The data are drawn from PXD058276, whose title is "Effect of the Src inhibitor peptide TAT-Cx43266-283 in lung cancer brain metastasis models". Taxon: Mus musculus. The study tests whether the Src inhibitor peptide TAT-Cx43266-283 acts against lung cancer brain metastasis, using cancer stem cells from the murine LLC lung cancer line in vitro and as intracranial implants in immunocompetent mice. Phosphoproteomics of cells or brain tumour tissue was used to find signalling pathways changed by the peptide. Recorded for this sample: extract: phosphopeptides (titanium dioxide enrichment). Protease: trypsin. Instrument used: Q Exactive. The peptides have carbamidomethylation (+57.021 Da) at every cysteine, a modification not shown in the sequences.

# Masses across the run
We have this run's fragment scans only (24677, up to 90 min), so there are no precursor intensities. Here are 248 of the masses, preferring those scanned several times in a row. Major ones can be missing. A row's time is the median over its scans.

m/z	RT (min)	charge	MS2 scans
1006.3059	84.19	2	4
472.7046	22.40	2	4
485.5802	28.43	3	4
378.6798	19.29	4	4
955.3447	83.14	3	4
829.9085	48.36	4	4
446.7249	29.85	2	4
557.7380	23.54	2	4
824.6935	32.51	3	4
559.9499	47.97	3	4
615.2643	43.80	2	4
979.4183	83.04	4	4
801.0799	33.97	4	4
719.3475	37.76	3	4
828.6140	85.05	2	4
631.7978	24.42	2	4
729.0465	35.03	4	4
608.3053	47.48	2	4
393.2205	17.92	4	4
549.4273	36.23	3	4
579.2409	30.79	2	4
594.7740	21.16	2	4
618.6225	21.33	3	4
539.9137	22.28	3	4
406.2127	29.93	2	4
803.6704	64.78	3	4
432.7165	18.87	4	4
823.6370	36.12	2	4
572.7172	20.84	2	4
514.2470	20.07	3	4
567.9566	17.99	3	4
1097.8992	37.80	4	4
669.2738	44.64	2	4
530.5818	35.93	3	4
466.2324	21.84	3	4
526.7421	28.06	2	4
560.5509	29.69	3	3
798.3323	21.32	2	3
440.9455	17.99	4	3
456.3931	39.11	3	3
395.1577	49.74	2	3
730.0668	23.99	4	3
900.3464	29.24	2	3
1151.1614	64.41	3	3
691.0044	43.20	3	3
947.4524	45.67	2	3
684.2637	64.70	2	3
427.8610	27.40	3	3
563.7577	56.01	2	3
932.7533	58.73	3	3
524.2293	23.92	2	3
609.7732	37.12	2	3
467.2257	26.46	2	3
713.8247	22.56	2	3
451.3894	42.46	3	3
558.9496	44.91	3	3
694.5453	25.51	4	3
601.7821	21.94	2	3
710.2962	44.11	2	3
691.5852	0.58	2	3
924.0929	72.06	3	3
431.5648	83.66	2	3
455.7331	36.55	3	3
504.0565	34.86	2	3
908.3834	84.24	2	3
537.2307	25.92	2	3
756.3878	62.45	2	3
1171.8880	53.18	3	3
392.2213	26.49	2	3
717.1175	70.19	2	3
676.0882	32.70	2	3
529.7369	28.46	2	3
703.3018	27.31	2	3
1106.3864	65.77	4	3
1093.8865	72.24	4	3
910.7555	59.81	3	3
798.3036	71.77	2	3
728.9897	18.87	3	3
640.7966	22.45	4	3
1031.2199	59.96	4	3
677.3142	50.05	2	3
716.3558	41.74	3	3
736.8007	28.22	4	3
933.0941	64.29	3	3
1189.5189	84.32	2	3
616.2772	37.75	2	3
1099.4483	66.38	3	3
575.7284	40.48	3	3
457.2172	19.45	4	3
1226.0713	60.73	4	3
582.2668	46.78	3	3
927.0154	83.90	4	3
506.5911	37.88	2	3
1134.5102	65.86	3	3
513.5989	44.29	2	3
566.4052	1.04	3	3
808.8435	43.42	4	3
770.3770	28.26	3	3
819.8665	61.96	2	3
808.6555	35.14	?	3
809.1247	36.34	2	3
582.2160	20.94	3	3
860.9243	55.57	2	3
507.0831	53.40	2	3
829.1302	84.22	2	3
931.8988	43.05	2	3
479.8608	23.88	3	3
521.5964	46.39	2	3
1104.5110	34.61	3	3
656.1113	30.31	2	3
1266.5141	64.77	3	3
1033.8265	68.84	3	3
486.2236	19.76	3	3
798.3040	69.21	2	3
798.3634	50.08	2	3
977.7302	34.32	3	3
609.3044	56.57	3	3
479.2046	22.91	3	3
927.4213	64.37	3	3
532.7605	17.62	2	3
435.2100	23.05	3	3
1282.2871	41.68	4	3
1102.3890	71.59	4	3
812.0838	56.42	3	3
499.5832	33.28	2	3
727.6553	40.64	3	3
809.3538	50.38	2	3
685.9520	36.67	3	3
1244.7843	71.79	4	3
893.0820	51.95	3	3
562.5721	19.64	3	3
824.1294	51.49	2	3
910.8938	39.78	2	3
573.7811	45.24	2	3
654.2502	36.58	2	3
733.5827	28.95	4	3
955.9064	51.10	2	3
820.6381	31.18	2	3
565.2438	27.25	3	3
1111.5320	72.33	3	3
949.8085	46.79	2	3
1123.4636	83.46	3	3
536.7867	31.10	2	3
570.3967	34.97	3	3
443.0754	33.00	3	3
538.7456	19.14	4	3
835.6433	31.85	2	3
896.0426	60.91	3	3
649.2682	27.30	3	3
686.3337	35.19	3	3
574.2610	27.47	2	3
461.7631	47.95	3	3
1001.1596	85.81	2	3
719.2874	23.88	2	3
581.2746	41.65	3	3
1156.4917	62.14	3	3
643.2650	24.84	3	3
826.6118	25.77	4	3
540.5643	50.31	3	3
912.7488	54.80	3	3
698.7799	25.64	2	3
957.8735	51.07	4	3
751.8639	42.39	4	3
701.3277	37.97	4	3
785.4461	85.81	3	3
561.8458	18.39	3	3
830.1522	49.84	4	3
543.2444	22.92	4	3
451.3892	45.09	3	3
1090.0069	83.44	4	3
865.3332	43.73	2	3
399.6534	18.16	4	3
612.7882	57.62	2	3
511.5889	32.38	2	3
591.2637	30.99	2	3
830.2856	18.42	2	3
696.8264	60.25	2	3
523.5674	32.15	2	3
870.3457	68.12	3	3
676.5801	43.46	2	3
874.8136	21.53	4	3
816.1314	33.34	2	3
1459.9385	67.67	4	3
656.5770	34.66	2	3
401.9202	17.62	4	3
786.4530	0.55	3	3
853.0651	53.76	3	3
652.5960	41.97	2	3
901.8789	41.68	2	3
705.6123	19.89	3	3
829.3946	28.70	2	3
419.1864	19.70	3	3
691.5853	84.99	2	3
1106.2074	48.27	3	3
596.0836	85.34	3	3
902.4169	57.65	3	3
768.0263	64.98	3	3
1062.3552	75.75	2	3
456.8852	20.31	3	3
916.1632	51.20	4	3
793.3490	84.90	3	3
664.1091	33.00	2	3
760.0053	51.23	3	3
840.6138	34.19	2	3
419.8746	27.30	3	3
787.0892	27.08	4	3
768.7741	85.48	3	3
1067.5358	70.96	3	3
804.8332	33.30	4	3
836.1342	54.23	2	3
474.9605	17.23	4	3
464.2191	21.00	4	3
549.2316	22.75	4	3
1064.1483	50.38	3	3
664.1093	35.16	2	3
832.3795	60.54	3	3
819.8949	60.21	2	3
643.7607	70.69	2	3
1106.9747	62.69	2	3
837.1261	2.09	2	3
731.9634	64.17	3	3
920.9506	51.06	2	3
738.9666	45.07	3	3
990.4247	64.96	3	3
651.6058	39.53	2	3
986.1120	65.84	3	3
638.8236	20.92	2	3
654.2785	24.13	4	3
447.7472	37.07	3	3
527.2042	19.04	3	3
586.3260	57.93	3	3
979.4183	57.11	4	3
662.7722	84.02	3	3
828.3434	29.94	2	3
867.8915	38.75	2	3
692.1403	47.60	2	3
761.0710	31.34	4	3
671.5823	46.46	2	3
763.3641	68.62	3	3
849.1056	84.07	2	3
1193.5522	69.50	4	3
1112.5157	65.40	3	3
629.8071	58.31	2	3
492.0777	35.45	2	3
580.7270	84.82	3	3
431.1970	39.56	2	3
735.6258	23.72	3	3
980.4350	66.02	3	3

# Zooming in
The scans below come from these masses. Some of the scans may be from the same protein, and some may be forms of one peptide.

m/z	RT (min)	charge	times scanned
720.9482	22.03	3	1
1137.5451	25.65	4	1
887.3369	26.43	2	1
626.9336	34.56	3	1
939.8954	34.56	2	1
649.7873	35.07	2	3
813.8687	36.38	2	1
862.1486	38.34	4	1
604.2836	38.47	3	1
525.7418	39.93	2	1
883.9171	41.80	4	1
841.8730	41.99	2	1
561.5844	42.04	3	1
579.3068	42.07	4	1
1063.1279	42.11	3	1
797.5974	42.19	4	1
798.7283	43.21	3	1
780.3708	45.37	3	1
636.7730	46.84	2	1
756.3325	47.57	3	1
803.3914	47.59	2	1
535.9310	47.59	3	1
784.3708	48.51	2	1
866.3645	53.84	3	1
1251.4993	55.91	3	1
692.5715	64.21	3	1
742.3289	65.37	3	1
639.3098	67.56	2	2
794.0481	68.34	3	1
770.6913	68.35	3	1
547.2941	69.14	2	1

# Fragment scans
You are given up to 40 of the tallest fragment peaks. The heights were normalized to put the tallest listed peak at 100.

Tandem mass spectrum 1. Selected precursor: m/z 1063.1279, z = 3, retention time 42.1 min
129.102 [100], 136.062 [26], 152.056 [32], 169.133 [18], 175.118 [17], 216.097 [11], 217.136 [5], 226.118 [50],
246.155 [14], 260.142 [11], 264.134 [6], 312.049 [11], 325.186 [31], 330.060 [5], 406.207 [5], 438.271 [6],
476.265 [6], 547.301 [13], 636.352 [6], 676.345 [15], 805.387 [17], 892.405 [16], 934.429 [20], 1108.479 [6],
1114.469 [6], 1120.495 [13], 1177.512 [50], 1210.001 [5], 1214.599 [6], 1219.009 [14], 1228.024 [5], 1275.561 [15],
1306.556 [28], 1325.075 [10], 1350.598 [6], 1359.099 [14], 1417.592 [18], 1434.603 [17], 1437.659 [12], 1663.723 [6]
Assignment: LMKPPS[+79.9663]PEHQSPDTQQEGGEEEEAMVAR
Reliability: fairly confident
Could also be: LMKPPSPEHQS[+79.9663]PDTQQEGGEEEEAMVAR (doubtful)
What each peak is for the first candidate: 175.12 is y_1; 216.10 is int QS; 217.14 is a_2; 246.16 is y_2; 260.14 is int MK; 476.27 is y_4; 547.30 is y_5; 636.35 is b_6-H3PO4; 676.35 is y_6; 805.39 is y_7; 934.43 is y_8; 1114.47 is y_20 2+; 1120.50 is y_10; 1177.51 is y_11; 1214.60 is b_11-H3PO4; 1219.01 is y_22-NH3 2+; 1306.56 is y_12; 1359.10 is y_25-H3PO4 2+; 1417.59 is y_13-NH3; 1434.60 is y_13; 1663.72 is y_15

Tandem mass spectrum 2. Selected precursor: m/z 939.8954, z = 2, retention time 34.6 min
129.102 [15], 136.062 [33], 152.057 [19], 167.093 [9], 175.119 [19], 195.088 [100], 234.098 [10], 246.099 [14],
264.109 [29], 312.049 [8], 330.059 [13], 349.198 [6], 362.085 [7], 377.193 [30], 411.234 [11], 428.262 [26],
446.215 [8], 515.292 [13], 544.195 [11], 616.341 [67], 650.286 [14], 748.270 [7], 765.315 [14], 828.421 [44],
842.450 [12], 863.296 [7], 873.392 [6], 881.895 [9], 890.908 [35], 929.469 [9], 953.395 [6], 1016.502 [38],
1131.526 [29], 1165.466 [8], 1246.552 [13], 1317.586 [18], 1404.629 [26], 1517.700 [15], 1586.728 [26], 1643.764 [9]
Assignment: HGS[+79.9663]LSADDSTPDTSPGVR
Reliability: confident
What each peak is: 167.09 is a_2; 175.12 is y_1; 195.09 is b_2; 264.11 is b_3-H3PO4; 362.09 is b_3; 377.19 is b_4-H3PO4; 411.23 is y_4-NH3; 428.26 is y_4; 515.29 is y_5; 544.20 is b_5-H2O; 616.34 is y_6; 650.29 is b_7-H3PO4; 748.27 is b_7; 765.32 is b_8-H3PO4; 828.42 is y_8; 863.30 is b_8; 890.91 is parent-H3PO4 2+; 929.47 is y_9; 953.40 is b_10-H3PO4; 1016.50 is y_10; 1131.53 is y_11; 1165.47 is b_12-H3PO4; 1246.55 is y_12; 1317.59 is y_13; 1404.63 is y_14; 1517.70 is y_15; 1586.73 is y_16-H3PO4; 1643.76 is y_17-H3PO4

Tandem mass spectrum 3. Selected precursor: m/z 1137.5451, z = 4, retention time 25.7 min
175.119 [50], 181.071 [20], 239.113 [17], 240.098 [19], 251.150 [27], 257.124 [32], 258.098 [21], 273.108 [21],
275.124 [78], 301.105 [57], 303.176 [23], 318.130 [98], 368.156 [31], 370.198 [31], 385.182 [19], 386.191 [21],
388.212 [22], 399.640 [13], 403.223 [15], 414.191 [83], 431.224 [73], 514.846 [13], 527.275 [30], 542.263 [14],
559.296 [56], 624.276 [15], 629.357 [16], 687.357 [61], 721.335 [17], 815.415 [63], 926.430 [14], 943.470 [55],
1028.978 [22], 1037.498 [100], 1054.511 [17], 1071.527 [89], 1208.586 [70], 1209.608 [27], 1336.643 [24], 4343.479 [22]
Assignment: no reliable match

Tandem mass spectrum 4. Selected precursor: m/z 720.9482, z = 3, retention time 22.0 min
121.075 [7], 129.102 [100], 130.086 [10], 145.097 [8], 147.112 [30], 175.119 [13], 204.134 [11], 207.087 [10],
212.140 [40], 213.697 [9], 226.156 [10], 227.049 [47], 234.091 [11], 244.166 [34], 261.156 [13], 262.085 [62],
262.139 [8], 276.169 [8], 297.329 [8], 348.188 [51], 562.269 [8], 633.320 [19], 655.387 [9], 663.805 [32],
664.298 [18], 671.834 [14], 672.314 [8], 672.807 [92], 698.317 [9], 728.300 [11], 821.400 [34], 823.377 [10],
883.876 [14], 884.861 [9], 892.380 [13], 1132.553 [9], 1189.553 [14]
Assignment: TCSSMTS[+79.9663]HGSSHTSGVESGGK
Reliability: tentative
Could also be: TCSS[+79.9663]MTSHGSSHTSGVESGGK (doubtful); TCS[+79.9663]SMTSHGSSHTSGVESGGK (doubtful)
What each peak is for the first candidate: 129.10 is y_1-H2O; 130.09 is y_1-NH3; 147.11 is y_1; 204.13 is y_2; 234.09 is a_2; 261.16 is y_3; 262.09 is b_2; 348.19 is y_4; 633.32 is y_7; 663.81 is y_14 2+; 698.32 is y_15-H3PO4 2+; 821.40 is y_9; 1189.55 is y_13

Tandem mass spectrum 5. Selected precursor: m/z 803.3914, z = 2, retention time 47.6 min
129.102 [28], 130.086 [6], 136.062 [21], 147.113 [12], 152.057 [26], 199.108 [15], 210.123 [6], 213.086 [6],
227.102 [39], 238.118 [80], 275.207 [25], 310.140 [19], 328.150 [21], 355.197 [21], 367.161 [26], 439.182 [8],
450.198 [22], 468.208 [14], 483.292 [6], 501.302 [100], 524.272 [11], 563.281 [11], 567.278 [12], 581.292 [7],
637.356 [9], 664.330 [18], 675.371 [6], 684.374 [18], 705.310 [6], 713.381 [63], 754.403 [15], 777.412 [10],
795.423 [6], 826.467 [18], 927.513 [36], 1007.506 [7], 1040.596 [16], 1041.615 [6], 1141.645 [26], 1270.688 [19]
Assignment: S[+79.9663]APETLTLPDPEKK
Reliability: confident
What each peak is: 129.10 is y_1-H2O; 130.09 is y_1-NH3; 147.11 is y_1; 199.11 is int PE-CO; 213.09 is int PD; 227.10 is int PE; 238.12 is b_3-H3PO4; 275.21 is y_2; 310.14 is int PDP; 328.15 is int PET; 355.20 is int PEK; 367.16 is b_4-H3PO4; 439.18 is int PDPE; 468.21 is b_5-H3PO4; 483.29 is y_4-H2O; 501.30 is y_4; 567.28 is int PDPEK; 581.29 is b_6-H3PO4; 675.37 is y_12-H2O 2+; 684.37 is y_12 2+; 713.38 is y_6; 754.40 is parent-H3PO4 2+; 795.42 is b_8-H3PO4; 826.47 is y_7; 927.51 is y_8; 1007.51 is b_10-H3PO4; 1040.60 is y_9; 1141.65 is y_10; 1270.69 is y_11

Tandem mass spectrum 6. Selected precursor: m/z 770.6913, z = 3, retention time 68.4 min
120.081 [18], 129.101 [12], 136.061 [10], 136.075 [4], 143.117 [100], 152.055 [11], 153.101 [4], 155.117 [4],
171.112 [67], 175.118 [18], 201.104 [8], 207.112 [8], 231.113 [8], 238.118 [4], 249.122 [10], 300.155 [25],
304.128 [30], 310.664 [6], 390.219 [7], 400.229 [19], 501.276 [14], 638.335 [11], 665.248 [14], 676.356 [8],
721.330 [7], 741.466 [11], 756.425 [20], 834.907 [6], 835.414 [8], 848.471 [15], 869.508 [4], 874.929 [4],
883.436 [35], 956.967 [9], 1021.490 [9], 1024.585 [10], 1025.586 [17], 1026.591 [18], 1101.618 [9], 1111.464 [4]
Assignment: unidentified

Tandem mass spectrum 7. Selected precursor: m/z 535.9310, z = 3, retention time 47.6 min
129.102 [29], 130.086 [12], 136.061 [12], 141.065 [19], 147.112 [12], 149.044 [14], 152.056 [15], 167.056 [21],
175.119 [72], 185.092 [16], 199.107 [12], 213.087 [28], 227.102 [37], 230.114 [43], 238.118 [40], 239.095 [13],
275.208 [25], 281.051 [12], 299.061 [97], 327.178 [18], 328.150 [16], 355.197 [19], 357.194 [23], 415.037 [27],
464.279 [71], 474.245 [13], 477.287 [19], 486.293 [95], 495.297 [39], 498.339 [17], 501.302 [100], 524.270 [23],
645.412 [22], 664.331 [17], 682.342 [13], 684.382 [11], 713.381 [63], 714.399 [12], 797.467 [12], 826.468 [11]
The same neutral mass as scan 5, in a different charge state and at about the same time. The peaks in common include that scan's y_1, y_2, y_4, y_6, y_7 and y_12 2+.
Assignment: S[+79.9663]APETLTLPDPEKK
Reliability: confident
What each peak is: 129.10 is y_1-H2O; 130.09 is y_1-NH3; 141.07 is b_2-H3PO4; 147.11 is y_1; 238.12 is b_3-H3PO4; 275.21 is y_2; 328.15 is int PET; 355.20 is int PEK; 357.19 is y_6 2+; 501.30 is y_4; 682.34 is b_7-H3PO4; 684.38 is y_12 2+; 713.38 is y_6; 826.47 is y_7

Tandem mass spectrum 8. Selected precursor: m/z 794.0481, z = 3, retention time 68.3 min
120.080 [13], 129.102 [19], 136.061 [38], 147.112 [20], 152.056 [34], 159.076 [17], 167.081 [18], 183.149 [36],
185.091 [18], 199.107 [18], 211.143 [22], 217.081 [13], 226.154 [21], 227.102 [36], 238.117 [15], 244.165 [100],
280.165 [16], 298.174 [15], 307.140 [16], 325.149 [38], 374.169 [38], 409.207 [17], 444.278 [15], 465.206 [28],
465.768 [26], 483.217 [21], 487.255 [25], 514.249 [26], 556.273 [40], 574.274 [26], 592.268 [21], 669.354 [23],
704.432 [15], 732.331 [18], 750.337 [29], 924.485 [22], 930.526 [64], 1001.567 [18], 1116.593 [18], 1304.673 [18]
Assignment: SAPSSAPST[+79.9663]PLSTDAPEFLSIPK
Reliability: doubtful
Could also be: SAPSSAPS[+79.9663]TPLSTDAPEFLSIPK (doubtful); SAPS[+79.9663]SAPSTPLSTDAPEFLSIPK (doubtful); SAPSS[+79.9663]APSTPLSTDAPEFLSIPK (doubtful)
What each peak is for the first candidate: 120.08 is F immonium; 129.10 is y_1-H2O; 147.11 is y_1; 159.08 is b_2; 226.15 is y_2-H2O; 238.12 is b_3-H2O; 244.17 is y_2; 280.17 is int PLS-H2O; 298.17 is int PLS; 325.15 is b_4-H2O; 374.17 is int PEF; 444.28 is y_4; 465.77 is y_8 2+; 483.22 is b_6-H2O; 487.26 is int PEFL; 514.25 is int PLSTD; 704.43 is y_6; 930.53 is y_8; 1001.57 is y_9; 1116.59 is y_10; 1304.67 is y_12

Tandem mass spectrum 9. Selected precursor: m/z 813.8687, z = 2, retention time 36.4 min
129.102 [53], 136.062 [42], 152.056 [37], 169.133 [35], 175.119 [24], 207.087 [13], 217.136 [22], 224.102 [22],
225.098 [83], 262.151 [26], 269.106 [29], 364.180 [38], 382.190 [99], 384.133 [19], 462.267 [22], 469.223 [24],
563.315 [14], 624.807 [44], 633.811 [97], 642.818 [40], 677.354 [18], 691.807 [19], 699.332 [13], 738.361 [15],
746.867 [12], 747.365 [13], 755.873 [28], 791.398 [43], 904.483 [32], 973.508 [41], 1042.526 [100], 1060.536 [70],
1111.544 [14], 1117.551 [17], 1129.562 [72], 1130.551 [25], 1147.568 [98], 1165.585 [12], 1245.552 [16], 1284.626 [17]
Assignment: LMHSSS[+79.9663]LNNTSISR
Reliability: fairly confident
Could also be: LMHSS[+79.9663]SLNNTSISR (doubtful)
What each peak is for the first candidate: 175.12 is y_1; 207.09 is int HS-H2O; 217.14 is a_2; 225.10 is int HS; 262.15 is y_2; 269.11 is int MH; 364.18 is b_3-H2O; 382.19 is b_3; 462.27 is y_4; 469.22 is b_4; 563.32 is y_5; 642.82 is y_12-H3PO4 2+; 677.35 is y_6; 691.81 is y_12 2+; 738.36 is b_7-H3PO4; 791.40 is y_7; 904.48 is y_8; 973.51 is y_9-H3PO4; 1060.54 is y_10-H3PO4; 1147.57 is y_11-H3PO4; 1245.55 is y_11; 1284.63 is y_12-H3PO4

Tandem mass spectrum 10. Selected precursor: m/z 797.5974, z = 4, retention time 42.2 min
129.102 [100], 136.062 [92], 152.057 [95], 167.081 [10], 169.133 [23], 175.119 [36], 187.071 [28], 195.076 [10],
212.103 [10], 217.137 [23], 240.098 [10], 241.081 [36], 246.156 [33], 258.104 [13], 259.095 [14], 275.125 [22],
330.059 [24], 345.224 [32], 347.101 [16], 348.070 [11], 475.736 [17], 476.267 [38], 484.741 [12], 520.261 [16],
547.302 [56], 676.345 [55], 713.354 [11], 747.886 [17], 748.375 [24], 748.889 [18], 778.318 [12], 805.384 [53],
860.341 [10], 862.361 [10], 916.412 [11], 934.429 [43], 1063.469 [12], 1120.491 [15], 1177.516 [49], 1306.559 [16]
The same neutral mass as scan 1, at another charge and at about the same time. Recurring here: scan 1's y_4, y_5, y_6, y_7, y_8, y_10, y_11 and y_12.
Assignment: LMKPPS[+79.9663]PEHQSPDTQQEGGEEEEAMVAR
Reliability: tentative
Could also be: LMKPPSPEHQS[+79.9663]PDTQQEGGEEEEAMVAR (doubtful)
What each peak is for the first candidate: 175.12 is y_1; 187.07 is int EG; 217.14 is a_2; 241.08 is int EE-H2O; 246.16 is y_2; 259.10 is int EE; 345.22 is y_3; 476.27 is y_4; 547.30 is y_5; 676.35 is y_6; 805.38 is y_7; 916.41 is y_8-H2O; 934.43 is y_8; 1063.47 is y_9; 1120.49 is y_10; 1177.52 is y_11; 1306.56 is y_12

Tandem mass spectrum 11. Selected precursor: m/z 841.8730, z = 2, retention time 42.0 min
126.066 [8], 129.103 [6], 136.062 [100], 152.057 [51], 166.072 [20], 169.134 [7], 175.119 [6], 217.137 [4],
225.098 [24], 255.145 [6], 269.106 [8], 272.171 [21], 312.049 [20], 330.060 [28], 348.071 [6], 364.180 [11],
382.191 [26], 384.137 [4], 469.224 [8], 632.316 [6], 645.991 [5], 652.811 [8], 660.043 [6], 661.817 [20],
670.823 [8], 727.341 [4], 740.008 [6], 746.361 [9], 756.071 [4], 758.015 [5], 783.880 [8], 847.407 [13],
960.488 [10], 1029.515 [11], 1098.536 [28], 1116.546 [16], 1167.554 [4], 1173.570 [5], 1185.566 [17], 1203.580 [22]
Assignment: LMHSSS[+79.9663]LTNSCIPR
Reliability: leaning
Could also be: LMHSS[+79.9663]SLTNSCIPR (doubtful)
What each peak is for the first candidate: 175.12 is y_1; 217.14 is a_2; 255.15 is y_2-NH3; 272.17 is y_2; 364.18 is b_3-H2O; 382.19 is b_3; 469.22 is b_4; 632.32 is y_5; 670.82 is y_12-H3PO4 2+; 746.36 is y_6; 847.41 is y_7; 960.49 is y_8; 1029.52 is y_9-H3PO4; 1116.55 is y_10-H3PO4; 1203.58 is y_11-H3PO4

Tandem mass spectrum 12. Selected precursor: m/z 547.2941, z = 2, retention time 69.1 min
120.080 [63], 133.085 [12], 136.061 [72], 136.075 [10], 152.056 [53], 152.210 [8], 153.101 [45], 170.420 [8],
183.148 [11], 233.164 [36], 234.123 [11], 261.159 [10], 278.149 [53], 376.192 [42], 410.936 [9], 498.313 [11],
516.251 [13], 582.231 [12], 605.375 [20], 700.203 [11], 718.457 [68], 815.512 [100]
Assignment: T[+79.9663]PPLALVFR
Reliability: fairly confident
What each peak is: 120.08 is F immonium; 278.15 is b_3-H3PO4; 498.31 is parent-H3PO4 2+; 605.38 is y_5; 718.46 is y_6; 815.51 is y_7

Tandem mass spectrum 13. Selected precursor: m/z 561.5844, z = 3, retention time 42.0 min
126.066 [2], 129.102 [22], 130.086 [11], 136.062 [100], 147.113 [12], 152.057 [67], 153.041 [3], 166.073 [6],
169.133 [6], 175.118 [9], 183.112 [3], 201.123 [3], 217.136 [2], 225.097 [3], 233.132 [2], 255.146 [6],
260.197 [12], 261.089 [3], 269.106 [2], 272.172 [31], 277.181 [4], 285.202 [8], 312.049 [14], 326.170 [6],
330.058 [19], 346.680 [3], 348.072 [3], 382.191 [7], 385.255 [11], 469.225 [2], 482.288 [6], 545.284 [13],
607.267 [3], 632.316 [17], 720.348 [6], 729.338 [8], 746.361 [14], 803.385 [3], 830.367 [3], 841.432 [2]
Assignment: LMHSSS[+79.9663]LTNSCIPR
Reliability: tentative
Could also be: LMHSS[+79.9663]SLTNSCIPR (doubtful)
What each peak is for the first candidate: 175.12 is y_1; 217.14 is a_2; 255.15 is y_2-NH3; 272.17 is y_2; 382.19 is b_3; 385.26 is y_3; 469.23 is b_4; 545.28 is y_4; 632.32 is y_5; 729.34 is y_6-NH3; 746.36 is y_6

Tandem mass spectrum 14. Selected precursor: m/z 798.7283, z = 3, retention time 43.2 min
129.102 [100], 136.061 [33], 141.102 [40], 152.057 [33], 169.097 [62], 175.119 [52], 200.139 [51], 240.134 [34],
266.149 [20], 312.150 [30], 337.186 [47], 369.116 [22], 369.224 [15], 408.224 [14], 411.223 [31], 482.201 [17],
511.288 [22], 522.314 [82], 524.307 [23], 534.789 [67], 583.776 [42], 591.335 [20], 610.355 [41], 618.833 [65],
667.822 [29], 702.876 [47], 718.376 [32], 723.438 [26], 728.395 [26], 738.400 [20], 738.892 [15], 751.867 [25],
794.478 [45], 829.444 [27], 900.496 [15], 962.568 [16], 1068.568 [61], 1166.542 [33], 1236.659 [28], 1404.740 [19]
Assignment: AKS[+79.9663]ELVLAPAPAPAATHS[+79.9663]PLHR
Reliability: confident
What each peak is: 141.10 is int AP-CO; 169.10 is int AP; 175.12 is y_1; 200.14 is b_2; 240.13 is int APA; 266.15 is int PAP; 337.19 is int APAP; 408.22 is int PAPAA; 511.29 is b_5-H3PO4; 522.31 is y_4; 534.79 is y_10-H3PO4 2+; 583.78 is y_10 2+; 591.34 is y_5-H3PO4; 610.36 is b_6-H3PO4; 618.83 is y_12-H3PO4 2+; 667.82 is y_12 2+; 702.88 is y_14-H3PO4 2+; 723.44 is b_7-H3PO4; 728.40 is y_6-H3PO4; 738.40 is y_15-H3PO4 2+; 751.87 is y_14 2+; 794.48 is b_8-H3PO4; 829.44 is y_7-H3PO4; 962.57 is b_10-H3PO4; 1068.57 is y_10-H3PO4; 1166.54 is y_10; 1236.66 is y_12-H3PO4; 1404.74 is y_14-H3PO4

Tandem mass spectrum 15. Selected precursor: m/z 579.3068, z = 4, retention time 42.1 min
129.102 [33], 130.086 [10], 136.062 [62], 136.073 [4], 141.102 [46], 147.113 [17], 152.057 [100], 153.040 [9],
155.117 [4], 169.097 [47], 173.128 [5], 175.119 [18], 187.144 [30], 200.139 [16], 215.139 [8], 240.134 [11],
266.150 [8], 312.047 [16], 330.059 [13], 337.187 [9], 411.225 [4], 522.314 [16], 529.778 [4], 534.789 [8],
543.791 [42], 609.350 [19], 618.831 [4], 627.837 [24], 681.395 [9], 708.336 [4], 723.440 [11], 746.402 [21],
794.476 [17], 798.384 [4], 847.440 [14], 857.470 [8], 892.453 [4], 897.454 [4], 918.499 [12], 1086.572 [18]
Compared with scan 14, this peptide measures about 79.96 Da lighter. Recurring here: scan 14's b_2, y_1 and y_4. Shifted by that mass, divided by the ion's charge: that scan's y_10 to 1086.57, y_10 2+ to 543.79, y_12 2+ to 627.84.
Assignment: AKS[+79.9663]ELVLAPAPAPAATHSPLHR
Reliability: confident
What each peak is: 175.12 is y_1; 200.14 is b_2; 240.13 is int APA; 266.15 is int PAP; 337.19 is int APAP; 522.31 is y_4; 534.79 is y_10-H2O 2+; 543.79 is y_10 2+; 609.35 is y_5; 618.83 is y_12-H2O 2+; 627.84 is y_12 2+; 708.34 is b_6; 723.44 is b_7-H3PO4; 746.40 is y_6; 794.48 is b_8-H3PO4; 847.44 is y_7; 892.45 is b_8; 918.50 is y_8; 1086.57 is y_10

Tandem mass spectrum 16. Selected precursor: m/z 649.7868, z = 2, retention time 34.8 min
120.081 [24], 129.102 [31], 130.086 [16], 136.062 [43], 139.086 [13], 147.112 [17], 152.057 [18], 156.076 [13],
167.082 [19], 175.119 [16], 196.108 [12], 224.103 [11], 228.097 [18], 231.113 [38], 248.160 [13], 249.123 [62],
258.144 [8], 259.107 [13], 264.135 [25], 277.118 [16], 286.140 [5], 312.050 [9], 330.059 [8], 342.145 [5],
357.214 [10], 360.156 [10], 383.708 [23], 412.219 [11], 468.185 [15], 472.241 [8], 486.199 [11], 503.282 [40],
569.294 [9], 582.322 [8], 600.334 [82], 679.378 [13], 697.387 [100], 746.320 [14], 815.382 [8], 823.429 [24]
Assignment: EFTGS[+79.9663]PPPSATK
Reliability: confident
What each peak is: 120.08 is F immonium; 129.10 is y_1-H2O; 130.09 is y_1-NH3; 147.11 is y_1; 248.16 is y_2; 249.12 is a_2; 259.11 is b_2-H2O; 277.12 is b_2; 360.16 is b_3-H2O; 383.71 is y_8-H3PO4 2+; 412.22 is y_9-H3PO4 2+; 503.28 is y_5; 582.32 is y_6-H2O; 600.33 is y_6; 679.38 is y_7-H2O; 697.39 is y_7; 823.43 is y_9-H3PO4

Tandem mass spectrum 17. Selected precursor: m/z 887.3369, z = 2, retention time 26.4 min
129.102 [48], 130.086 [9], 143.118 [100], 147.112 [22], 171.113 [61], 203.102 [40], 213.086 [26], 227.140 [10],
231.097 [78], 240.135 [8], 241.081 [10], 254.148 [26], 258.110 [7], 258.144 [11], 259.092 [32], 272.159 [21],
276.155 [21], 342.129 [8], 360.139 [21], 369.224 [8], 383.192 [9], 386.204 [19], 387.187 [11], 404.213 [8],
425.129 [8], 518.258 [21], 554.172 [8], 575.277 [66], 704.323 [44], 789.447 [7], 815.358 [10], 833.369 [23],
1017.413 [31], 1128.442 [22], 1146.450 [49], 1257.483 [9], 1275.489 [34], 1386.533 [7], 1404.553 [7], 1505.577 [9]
Assignment: AVTEEES[+79.9663]DEEGNQEK
Reliability: confident
What each peak is: 129.10 is y_1-H2O; 130.09 is y_1-NH3; 143.12 is a_2; 147.11 is y_1; 171.11 is b_2; 203.10 is int TE-CO; 213.09 is int TE-H2O; 231.10 is int TE; 241.08 is int EE-H2O; 254.15 is b_3-H2O; 258.11 is int QE; 258.14 is y_2-H2O; 259.09 is int EE; 272.16 is b_3; 276.16 is y_2; 342.13 is int TEE-H2O; 360.14 is int TEE; 383.19 is b_4-H2O; 386.20 is y_3-H2O; 387.19 is y_3-NH3; 404.21 is y_3; 518.26 is y_4; 575.28 is y_5; 704.32 is y_6; 815.36 is y_7-H2O; 833.37 is y_7; 1017.41 is y_9-H3PO4; 1146.45 is y_10-H3PO4; 1275.49 is y_11-H3PO4; 1404.55 is y_12-H3PO4; 1505.58 is y_13-H3PO4

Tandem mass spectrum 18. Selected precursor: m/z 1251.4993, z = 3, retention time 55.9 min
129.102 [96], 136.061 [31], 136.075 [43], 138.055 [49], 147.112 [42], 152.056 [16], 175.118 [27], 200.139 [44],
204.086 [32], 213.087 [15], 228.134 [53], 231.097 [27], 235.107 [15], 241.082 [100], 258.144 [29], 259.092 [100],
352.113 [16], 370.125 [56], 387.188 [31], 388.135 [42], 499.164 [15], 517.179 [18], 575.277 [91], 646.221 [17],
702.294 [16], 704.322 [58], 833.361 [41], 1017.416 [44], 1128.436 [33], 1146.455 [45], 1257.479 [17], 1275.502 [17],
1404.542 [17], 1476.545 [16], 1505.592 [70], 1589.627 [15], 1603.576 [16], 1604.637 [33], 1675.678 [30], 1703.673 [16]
Relative to scan 17, this peptide measures about 1978.82 Da heavier. Recurring here: scan 17's y_1, y_5, y_6 and y_7.
Assignment: GEKEEEEEEEEEINIYAVTEEES[+79.9663]DEEGNQEK
Reliability: confident
What each peak is: 129.10 is y_1-H2O; 136.08 is Y immonium; 147.11 is y_1; 200.14 is int IN-CO; 213.09 is int TE-H2O; 228.13 is int IN; 231.10 is int TE; 235.11 is int YA; 241.08 is int EE-H2O; 258.14 is y_2-H2O; 259.09 is int EE; 370.13 is int EEE-H2O; 387.19 is y_3-NH3; 388.14 is int EEE; 517.18 is int EEEE; 575.28 is y_5; 702.29 is b_6; 704.32 is y_6; 833.36 is y_7; 1017.42 is y_9-H3PO4; 1146.46 is y_10-H3PO4; 1275.50 is y_11-H3PO4; 1404.54 is y_12-H3PO4; 1476.55 is b_12; 1505.59 is y_13-H3PO4; 1589.63 is b_13; 1675.68 is y_15-H3PO4; 1703.67 is b_14

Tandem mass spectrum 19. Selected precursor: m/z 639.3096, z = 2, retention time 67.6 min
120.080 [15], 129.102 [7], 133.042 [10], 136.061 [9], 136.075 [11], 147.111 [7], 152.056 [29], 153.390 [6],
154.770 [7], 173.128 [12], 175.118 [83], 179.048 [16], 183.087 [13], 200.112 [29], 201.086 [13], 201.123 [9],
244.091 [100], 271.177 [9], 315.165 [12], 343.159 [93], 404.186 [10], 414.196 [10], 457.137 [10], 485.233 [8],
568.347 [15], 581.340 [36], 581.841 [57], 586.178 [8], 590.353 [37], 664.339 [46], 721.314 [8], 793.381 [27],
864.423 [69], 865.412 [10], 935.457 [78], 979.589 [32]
Assignment: unknown

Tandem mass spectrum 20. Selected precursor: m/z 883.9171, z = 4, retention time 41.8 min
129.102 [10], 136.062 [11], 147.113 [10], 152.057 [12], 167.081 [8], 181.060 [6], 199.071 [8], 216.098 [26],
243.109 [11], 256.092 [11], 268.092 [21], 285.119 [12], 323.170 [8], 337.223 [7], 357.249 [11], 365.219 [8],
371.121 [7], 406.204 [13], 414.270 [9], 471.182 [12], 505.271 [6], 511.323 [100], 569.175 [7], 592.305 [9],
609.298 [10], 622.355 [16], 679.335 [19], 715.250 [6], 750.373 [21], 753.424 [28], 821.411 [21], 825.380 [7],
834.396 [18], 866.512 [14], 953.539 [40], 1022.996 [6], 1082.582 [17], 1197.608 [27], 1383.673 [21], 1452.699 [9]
Assignment: TGQPPQPAQSGQQPPRPPAS[+79.9663]PDEPSVAASSVGSSR
Reliability: tentative
Could also be: TGQPPQPAQSGQQPPRPPASPDEPS[+79.9663]VAASSVGSSR (doubtful); TGQPPQPAQS[+79.9663]GQQPPRPPASPDEPSVAASSVGSSR (doubtful)
What each peak is for the first candidate: 406.20 is y_4; 505.27 is y_5; 592.31 is y_6; 609.30 is b_6; 679.34 is y_7; 750.37 is y_8; 821.41 is y_9

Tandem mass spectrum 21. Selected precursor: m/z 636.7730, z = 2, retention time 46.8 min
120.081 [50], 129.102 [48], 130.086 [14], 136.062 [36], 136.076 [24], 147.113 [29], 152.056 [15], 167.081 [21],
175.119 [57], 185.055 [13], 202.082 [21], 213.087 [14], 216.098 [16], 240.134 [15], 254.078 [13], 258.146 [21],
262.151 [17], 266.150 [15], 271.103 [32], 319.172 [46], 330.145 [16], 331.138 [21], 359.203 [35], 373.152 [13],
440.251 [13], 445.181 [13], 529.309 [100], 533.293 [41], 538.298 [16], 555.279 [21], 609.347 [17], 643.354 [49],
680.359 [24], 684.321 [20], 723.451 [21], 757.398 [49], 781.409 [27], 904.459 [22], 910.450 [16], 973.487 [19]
Assignment: SNS[+79.9663]FNNPLGSR
Reliability: confident
What each peak is: 120.08 is F immonium; 175.12 is y_1; 185.06 is b_2-NH3; 202.08 is b_2; 240.13 is int LGS-H2O; 258.15 is int LGS; 262.15 is y_2; 271.10 is b_3-H3PO4; 319.17 is y_3; 529.31 is y_5; 643.35 is y_6; 757.40 is y_7; 904.46 is y_8; 973.49 is y_9-H3PO4

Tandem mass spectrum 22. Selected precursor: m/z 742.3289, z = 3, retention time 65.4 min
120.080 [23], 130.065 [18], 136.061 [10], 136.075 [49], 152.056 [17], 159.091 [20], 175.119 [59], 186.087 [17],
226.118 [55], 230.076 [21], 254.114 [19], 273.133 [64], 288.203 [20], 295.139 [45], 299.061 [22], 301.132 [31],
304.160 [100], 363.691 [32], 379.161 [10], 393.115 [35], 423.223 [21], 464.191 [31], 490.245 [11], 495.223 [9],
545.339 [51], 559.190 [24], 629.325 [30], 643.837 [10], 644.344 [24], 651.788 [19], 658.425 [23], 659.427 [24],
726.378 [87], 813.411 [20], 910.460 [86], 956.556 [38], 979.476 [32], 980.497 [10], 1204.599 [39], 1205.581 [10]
Assignment: NWYQSMIPQS[+79.9663]PSPPLDER
Reliability: confident
What each peak is: 136.08 is Y immonium; 159.09 is W immonium; 175.12 is y_1; 226.12 is int PQ; 273.13 is a_2; 301.13 is b_2; 304.16 is y_2; 363.69 is y_6 2+; 379.16 is int YQS; 393.12 is int PQS[+79.9663]; 423.22 is int PPLD; 464.19 is b_3; 490.25 is y_9-H3PO4 2+; 629.33 is y_5; 651.79 is y_11 2+; 726.38 is y_6; 813.41 is y_7; 910.46 is y_8; 979.48 is y_9-H3PO4; 1204.60 is y_11-H3PO4

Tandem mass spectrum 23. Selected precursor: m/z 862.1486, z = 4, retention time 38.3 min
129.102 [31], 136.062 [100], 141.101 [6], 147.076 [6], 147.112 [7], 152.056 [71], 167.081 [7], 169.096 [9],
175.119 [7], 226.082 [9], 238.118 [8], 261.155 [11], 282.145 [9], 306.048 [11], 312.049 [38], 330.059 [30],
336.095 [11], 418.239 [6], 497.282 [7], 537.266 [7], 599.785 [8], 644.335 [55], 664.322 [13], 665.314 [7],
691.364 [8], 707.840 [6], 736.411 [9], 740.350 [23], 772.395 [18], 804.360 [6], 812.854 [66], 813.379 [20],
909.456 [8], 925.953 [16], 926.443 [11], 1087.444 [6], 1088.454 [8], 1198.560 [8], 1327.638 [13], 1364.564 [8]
Assignment: APS[+79.9663]PTTAAGEESCKKPEPLSPASYHQPEGVSR
Reliability: fairly confident
What each peak is: 141.10 is a_2; 169.10 is b_2; 175.12 is y_1; 238.12 is b_3-H3PO4; 336.10 is b_3; 418.24 is y_4; 537.27 is b_6-H3PO4; 644.34 is y_6; 664.32 is y_12 2+; 707.84 is y_13 2+; 772.40 is y_7; 909.46 is y_8; 925.95 is y_17 2+; 1327.64 is y_12

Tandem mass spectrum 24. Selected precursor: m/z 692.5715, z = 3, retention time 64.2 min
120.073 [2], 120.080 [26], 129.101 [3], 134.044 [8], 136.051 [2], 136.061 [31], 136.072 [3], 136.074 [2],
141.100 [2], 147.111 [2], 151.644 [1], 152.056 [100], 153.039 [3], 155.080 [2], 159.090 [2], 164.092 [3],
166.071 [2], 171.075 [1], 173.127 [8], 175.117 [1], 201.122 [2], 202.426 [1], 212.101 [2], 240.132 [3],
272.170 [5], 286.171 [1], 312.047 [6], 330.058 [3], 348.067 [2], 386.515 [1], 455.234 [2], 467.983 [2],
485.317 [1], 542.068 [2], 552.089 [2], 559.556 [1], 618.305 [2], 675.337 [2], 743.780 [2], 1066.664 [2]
Assignment: no reliable match

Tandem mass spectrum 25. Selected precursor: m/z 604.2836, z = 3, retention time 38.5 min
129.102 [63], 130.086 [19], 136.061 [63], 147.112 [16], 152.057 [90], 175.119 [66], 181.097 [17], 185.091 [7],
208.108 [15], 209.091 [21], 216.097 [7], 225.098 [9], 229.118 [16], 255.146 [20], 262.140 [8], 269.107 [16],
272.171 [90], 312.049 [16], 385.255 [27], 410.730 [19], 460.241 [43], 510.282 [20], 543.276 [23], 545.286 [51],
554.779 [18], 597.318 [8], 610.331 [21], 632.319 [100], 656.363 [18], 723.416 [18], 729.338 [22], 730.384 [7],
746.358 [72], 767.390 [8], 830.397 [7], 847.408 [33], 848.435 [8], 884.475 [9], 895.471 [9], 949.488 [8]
Assignment: KLMHSSS[+79.9663]LTNSCIPR
Reliability: tentative
Could also be: KLMHSS[+79.9663]SLTNSCIPR (tentative); KLMHS[+79.9663]SSLTNSCIPR (doubtful)
What each peak is for the first candidate: 175.12 is y_1; 216.10 is int TN; 225.10 is int HS; 255.15 is y_2-NH3; 269.11 is int MH; 272.17 is y_2; 385.26 is y_3; 510.28 is b_4; 545.29 is y_4; 597.32 is b_5; 632.32 is y_5; 729.34 is y_6-NH3; 746.36 is y_6; 847.41 is y_7

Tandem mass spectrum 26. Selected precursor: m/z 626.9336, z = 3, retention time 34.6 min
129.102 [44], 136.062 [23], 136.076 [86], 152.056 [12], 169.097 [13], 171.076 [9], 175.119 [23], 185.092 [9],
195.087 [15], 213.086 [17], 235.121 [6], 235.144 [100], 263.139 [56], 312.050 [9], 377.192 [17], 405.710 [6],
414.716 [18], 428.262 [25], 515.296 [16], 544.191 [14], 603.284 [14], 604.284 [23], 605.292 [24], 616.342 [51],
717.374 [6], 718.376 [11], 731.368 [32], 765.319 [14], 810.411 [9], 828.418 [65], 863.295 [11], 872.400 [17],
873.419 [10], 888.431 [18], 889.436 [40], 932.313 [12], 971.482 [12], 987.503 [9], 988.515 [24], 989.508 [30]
Same neutral mass as scan 2, in a different charge state and at about the same time. Recurring here: scan 2's b_2, b_8, y_1, y_4, y_5, y_6 and y_8.
Assignment: HGS[+79.9663]LSADDSTPDTSPGVR
Reliability: leaning
Could also be: HGSLS[+79.9663]ADDSTPDTSPGVR (doubtful)
What each peak is for the first candidate: 175.12 is y_1; 195.09 is b_2; 377.19 is b_4-H3PO4; 405.71 is y_8-H2O 2+; 414.72 is y_8 2+; 428.26 is y_4; 515.30 is y_5; 544.19 is b_5-H2O; 616.34 is y_6; 731.37 is y_7; 765.32 is b_8-H3PO4; 810.41 is y_8-H2O; 828.42 is y_8; 863.30 is b_8; 932.31 is b_9-H2O

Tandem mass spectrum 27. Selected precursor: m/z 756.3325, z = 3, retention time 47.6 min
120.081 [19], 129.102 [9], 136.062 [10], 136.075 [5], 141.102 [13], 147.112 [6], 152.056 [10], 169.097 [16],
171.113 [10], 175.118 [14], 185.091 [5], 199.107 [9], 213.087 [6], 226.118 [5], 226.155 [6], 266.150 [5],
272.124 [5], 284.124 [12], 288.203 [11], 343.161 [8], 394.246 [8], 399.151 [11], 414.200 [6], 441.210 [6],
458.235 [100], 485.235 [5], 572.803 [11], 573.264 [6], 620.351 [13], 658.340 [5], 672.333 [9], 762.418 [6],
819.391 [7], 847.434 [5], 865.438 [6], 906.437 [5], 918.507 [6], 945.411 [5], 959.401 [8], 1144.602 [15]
Assignment: KPSVPDTAS[+79.9663]PADDSFVDPGER
Reliability: tentative
Could also be: KPS[+79.9663]VPDTASPADDSFVDPGER (doubtful); KPSVPDT[+79.9663]ASPADDSFVDPGER (doubtful)
What each peak is for the first candidate: 120.08 is F immonium; 141.10 is int PA-CO; 169.10 is int PA; 175.12 is y_1; 185.09 is int PS; 213.09 is int PD; 226.16 is b_2; 284.12 is int PAD; 394.25 is b_4-H2O; 399.15 is int PADD; 441.21 is y_4-NH3; 458.24 is y_4; 573.26 is y_5; 672.33 is y_6; 819.39 is y_7; 865.44 is b_9-H3PO4; 906.44 is y_8; 945.41 is b_9-H2O

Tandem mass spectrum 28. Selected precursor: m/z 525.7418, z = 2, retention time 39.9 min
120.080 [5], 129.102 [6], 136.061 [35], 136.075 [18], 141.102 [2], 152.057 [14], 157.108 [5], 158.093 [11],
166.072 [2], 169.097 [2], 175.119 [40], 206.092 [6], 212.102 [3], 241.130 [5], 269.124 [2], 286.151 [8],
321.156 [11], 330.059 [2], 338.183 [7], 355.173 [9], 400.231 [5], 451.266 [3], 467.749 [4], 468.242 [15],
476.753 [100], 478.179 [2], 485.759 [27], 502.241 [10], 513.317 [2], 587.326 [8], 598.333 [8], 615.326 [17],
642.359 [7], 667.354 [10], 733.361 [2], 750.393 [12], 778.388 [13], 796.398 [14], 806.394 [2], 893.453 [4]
Assignment: RES[+79.9663]FLYR
Reliability: confident
What each peak is: 120.08 is F immonium; 136.08 is Y immonium; 157.11 is y_1-H2O; 158.09 is y_1-NH3; 175.12 is y_1; 269.12 is b_2-NH3; 286.15 is b_2; 321.16 is y_2-NH3; 338.18 is y_2; 355.17 is b_3-H3PO4; 451.27 is y_3; 476.75 is parent-H3PO4 2+; 502.24 is b_4-H3PO4; 598.33 is y_4; 615.33 is b_5-H3PO4; 667.35 is y_5-H3PO4; 778.39 is b_6-H3PO4; 796.40 is y_6-H3PO4

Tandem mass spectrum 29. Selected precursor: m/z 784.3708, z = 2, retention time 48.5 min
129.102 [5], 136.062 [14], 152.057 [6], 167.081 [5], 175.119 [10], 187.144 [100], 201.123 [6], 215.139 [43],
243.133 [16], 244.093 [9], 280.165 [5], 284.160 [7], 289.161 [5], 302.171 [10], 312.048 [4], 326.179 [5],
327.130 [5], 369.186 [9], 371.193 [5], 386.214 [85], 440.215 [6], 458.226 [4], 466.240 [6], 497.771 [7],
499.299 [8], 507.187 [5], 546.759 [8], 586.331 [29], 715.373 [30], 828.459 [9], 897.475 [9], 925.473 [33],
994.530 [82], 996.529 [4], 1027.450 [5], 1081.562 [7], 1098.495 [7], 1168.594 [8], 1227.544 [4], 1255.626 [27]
Assignment: TISSSPS[+79.9663]IESLPGGR
Reliability: confident
What each peak is: 175.12 is y_1; 187.14 is a_2; 201.12 is int IS; 215.14 is b_2; 243.13 is int IE; 284.16 is b_3-H2O; 289.16 is y_3; 302.17 is b_3; 369.19 is y_4-NH3; 371.19 is b_4-H2O; 386.21 is y_4; 458.23 is b_5-H2O; 497.77 is y_10-H3PO4 2+; 499.30 is y_5; 507.19 is int PS[+79.9663]IE; 546.76 is y_10 2+; 586.33 is y_6; 715.37 is y_7; 828.46 is y_8; 897.48 is y_9-H3PO4; 994.53 is y_10-H3PO4; 1081.56 is y_11-H3PO4; 1168.59 is y_12-H3PO4; 1255.63 is y_13-H3PO4

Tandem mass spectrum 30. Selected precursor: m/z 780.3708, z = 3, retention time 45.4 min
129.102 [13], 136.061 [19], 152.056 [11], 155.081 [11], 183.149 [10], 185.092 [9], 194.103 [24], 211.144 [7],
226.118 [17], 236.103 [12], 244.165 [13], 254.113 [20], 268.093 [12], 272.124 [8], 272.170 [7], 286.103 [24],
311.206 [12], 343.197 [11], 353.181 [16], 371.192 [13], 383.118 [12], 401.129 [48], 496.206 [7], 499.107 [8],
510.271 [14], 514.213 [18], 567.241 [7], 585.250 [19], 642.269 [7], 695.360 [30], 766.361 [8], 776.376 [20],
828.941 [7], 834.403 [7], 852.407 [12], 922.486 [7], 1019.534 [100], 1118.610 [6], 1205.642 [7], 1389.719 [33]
Assignment: S[+79.9663]SEDLAGPLPSSVPSSTTSSKPK
Reliability: leaning
Could also be: SS[+79.9663]EDLAGPLPSSVPSSTTSSKPK (doubtful)
What each peak is for the first candidate: 129.10 is y_1-H2O; 155.08 is int GP; 183.15 is int PL-CO; 185.09 is int PS; 211.14 is int PL; 226.12 is int AGP; 244.17 is y_2; 254.11 is int PSS-H2O; 272.12 is int PSS; 286.10 is b_3-H3PO4; 371.19 is int PSSV; 401.13 is b_4-H3PO4; 499.11 is b_4; 510.27 is y_10 2+; 514.21 is b_5-H3PO4; 585.25 is b_6-H3PO4; 642.27 is b_7-H3PO4; 695.36 is y_14 2+; 828.94 is y_17 2+; 852.41 is b_9-H3PO4; 922.49 is y_9; 1019.53 is y_10; 1118.61 is y_11; 1205.64 is y_12; 1389.72 is y_14

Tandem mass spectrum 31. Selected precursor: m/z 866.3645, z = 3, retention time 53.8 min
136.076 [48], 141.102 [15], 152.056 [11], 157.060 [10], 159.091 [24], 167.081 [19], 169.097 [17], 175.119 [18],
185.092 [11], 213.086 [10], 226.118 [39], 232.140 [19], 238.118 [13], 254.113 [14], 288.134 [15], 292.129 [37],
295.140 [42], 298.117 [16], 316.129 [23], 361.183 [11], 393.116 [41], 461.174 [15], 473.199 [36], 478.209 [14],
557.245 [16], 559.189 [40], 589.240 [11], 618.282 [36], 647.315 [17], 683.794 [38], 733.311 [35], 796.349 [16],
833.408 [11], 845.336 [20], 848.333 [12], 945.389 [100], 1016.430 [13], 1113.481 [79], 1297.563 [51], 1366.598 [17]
Assignment: EWYQSTIPQS[+79.9663]PSPAPDDQEEGR
Reliability: fairly confident
What each peak is: 136.08 is Y immonium; 141.10 is int PA-CO; 159.09 is W immonium; 167.08 is int PS-H2O; 169.10 is int PA; 175.12 is y_1; 185.09 is int PS; 213.09 is int PD; 226.12 is int PQ; 232.14 is y_2; 288.13 is a_2; 292.13 is int YQ; 298.12 is b_2-H2O; 316.13 is b_2; 361.18 is y_3; 393.12 is int PQS[+79.9663]; 473.20 is y_8 2+; 478.21 is int WYQ; 557.25 is y_10 2+; 589.24 is b_4-H2O; 618.28 is y_5; 683.79 is y_13-H3PO4 2+; 733.31 is y_6; 796.35 is y_15-H3PO4 2+; 845.34 is y_15 2+; 848.33 is y_7; 945.39 is y_8; 1016.43 is y_9; 1113.48 is y_10; 1297.56 is y_12; 1366.60 is y_13-H3PO4

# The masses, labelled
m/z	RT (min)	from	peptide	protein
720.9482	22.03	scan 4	TCSSMTS[+79.9663]HGSSHTSGVESGGK (site uncertain)	Frmd6
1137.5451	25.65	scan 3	unknown	-
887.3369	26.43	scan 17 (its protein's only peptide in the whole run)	AVTEEES[+79.9663]DEEGNQEK	Isy1 (rests on one peptide)
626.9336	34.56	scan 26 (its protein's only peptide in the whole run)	HGS[+79.9663]LSADDSTPDTSPGVR (site uncertain)	C2cd4c (rests on one peptide)
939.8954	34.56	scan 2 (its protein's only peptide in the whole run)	HGS[+79.9663]LSADDSTPDTSPGVR	C2cd4c (rests on one peptide)
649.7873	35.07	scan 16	EFTGS[+79.9663]PPPSATK	Tbc1d5
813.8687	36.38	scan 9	LMHSSS[+79.9663]LNNTSISR (site uncertain)	a variant or close relative of Pde4d
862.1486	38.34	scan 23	APS[+79.9663]PTTAAGEESCKKPEPLSPASYHQPEGVSR	Mtcl2
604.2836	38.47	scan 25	KLMHSSS[+79.9663]LTNSCIPR (site uncertain)	Pde4d
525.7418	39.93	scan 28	RES[+79.9663]FLYR	Pde4d (or a close relative)
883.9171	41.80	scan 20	TGQPPQPAQSGQQPPRPPAS[+79.9663]PDEPSVAASSVGSSR (only a guess)	Mtcl2, if the peptide is right
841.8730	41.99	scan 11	LMHSSS[+79.9663]LTNSCIPR (site uncertain)	Pde4d
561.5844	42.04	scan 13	LMHSSS[+79.9663]LTNSCIPR (site uncertain)	Pde4d
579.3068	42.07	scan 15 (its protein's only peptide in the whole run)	AKS[+79.9663]ELVLAPAPAPAATHSPLHR	Sphk2 (rests on one peptide)
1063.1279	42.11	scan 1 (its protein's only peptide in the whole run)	LMKPPS[+79.9663]PEHQSPDTQQEGGEEEEAMVAR (site uncertain)	Morc2a (rests on one peptide)
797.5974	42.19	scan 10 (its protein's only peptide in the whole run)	LMKPPS[+79.9663]PEHQSPDTQQEGGEEEEAMVAR (site uncertain)	Morc2a (rests on one peptide)
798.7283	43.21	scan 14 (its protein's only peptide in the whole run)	AKS[+79.9663]ELVLAPAPAPAATHS[+79.9663]PLHR	Sphk2 (rests on one peptide)
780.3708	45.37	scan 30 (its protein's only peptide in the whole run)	S[+79.9663]SEDLAGPLPSSVPSSTTSSKPK (site uncertain)	Sh2b1 (rests on one peptide)
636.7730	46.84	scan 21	SNS[+79.9663]FNNPLGSR	Lats1
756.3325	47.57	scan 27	KPSVPDTAS[+79.9663]PADDSFVDPGER (site uncertain)	Nck1
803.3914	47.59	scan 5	S[+79.9663]APETLTLPDPEKK	Pitpnc1
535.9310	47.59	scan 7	S[+79.9663]APETLTLPDPEKK	Pitpnc1
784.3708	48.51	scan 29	TISSSPS[+79.9663]IESLPGGR	Tbc1d5
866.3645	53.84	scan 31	EWYQSTIPQS[+79.9663]PSPAPDDQEEGR	Pde4d
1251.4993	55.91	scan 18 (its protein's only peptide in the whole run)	GEKEEEEEEEEEINIYAVTEEES[+79.9663]DEEGNQEK	Isy1 (rests on one peptide)
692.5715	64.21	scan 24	unknown	-
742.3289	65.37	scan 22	NWYQSMIPQS[+79.9663]PSPPLDER	a variant or close relative of Pde4d
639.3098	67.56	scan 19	unknown	-
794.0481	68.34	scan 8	SAPSSAPST[+79.9663]PLSTDAPEFLSIPK (site uncertain)	Pitpnc1
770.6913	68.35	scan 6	unknown	-
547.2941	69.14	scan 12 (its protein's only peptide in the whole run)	T[+79.9663]PPLALVFR	Gda (rests on one peptide)

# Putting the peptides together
- Scans 5, 7 and 8: 2 peptides of Cytoplasmic phosphatidylinositol transfer protein 1 (Pitpnc1, Q8K4R4). These scans cover residues 270-292 and 299-312 of its 332 residues.
- Scans 9, 11, 13, 22, 25, 28 and 31: 6 peptides of 3',5'-cyclic-AMP phosphodiesterase 4D (Pde4d, Q01063) or of its close relatives.
- Scans 16 and 29: 2 peptides of TBC1 domain family member 5 (Tbc1d5, Q80XQ2). These scans cover residues 559-585 of its 815 residues.
- Scans 17 and 18: 2 peptides of Pre-mRNA-splicing factor ISY1 homolog (Isy1, Q69ZQ2). These scans cover residues 200-230 of its 285 residues.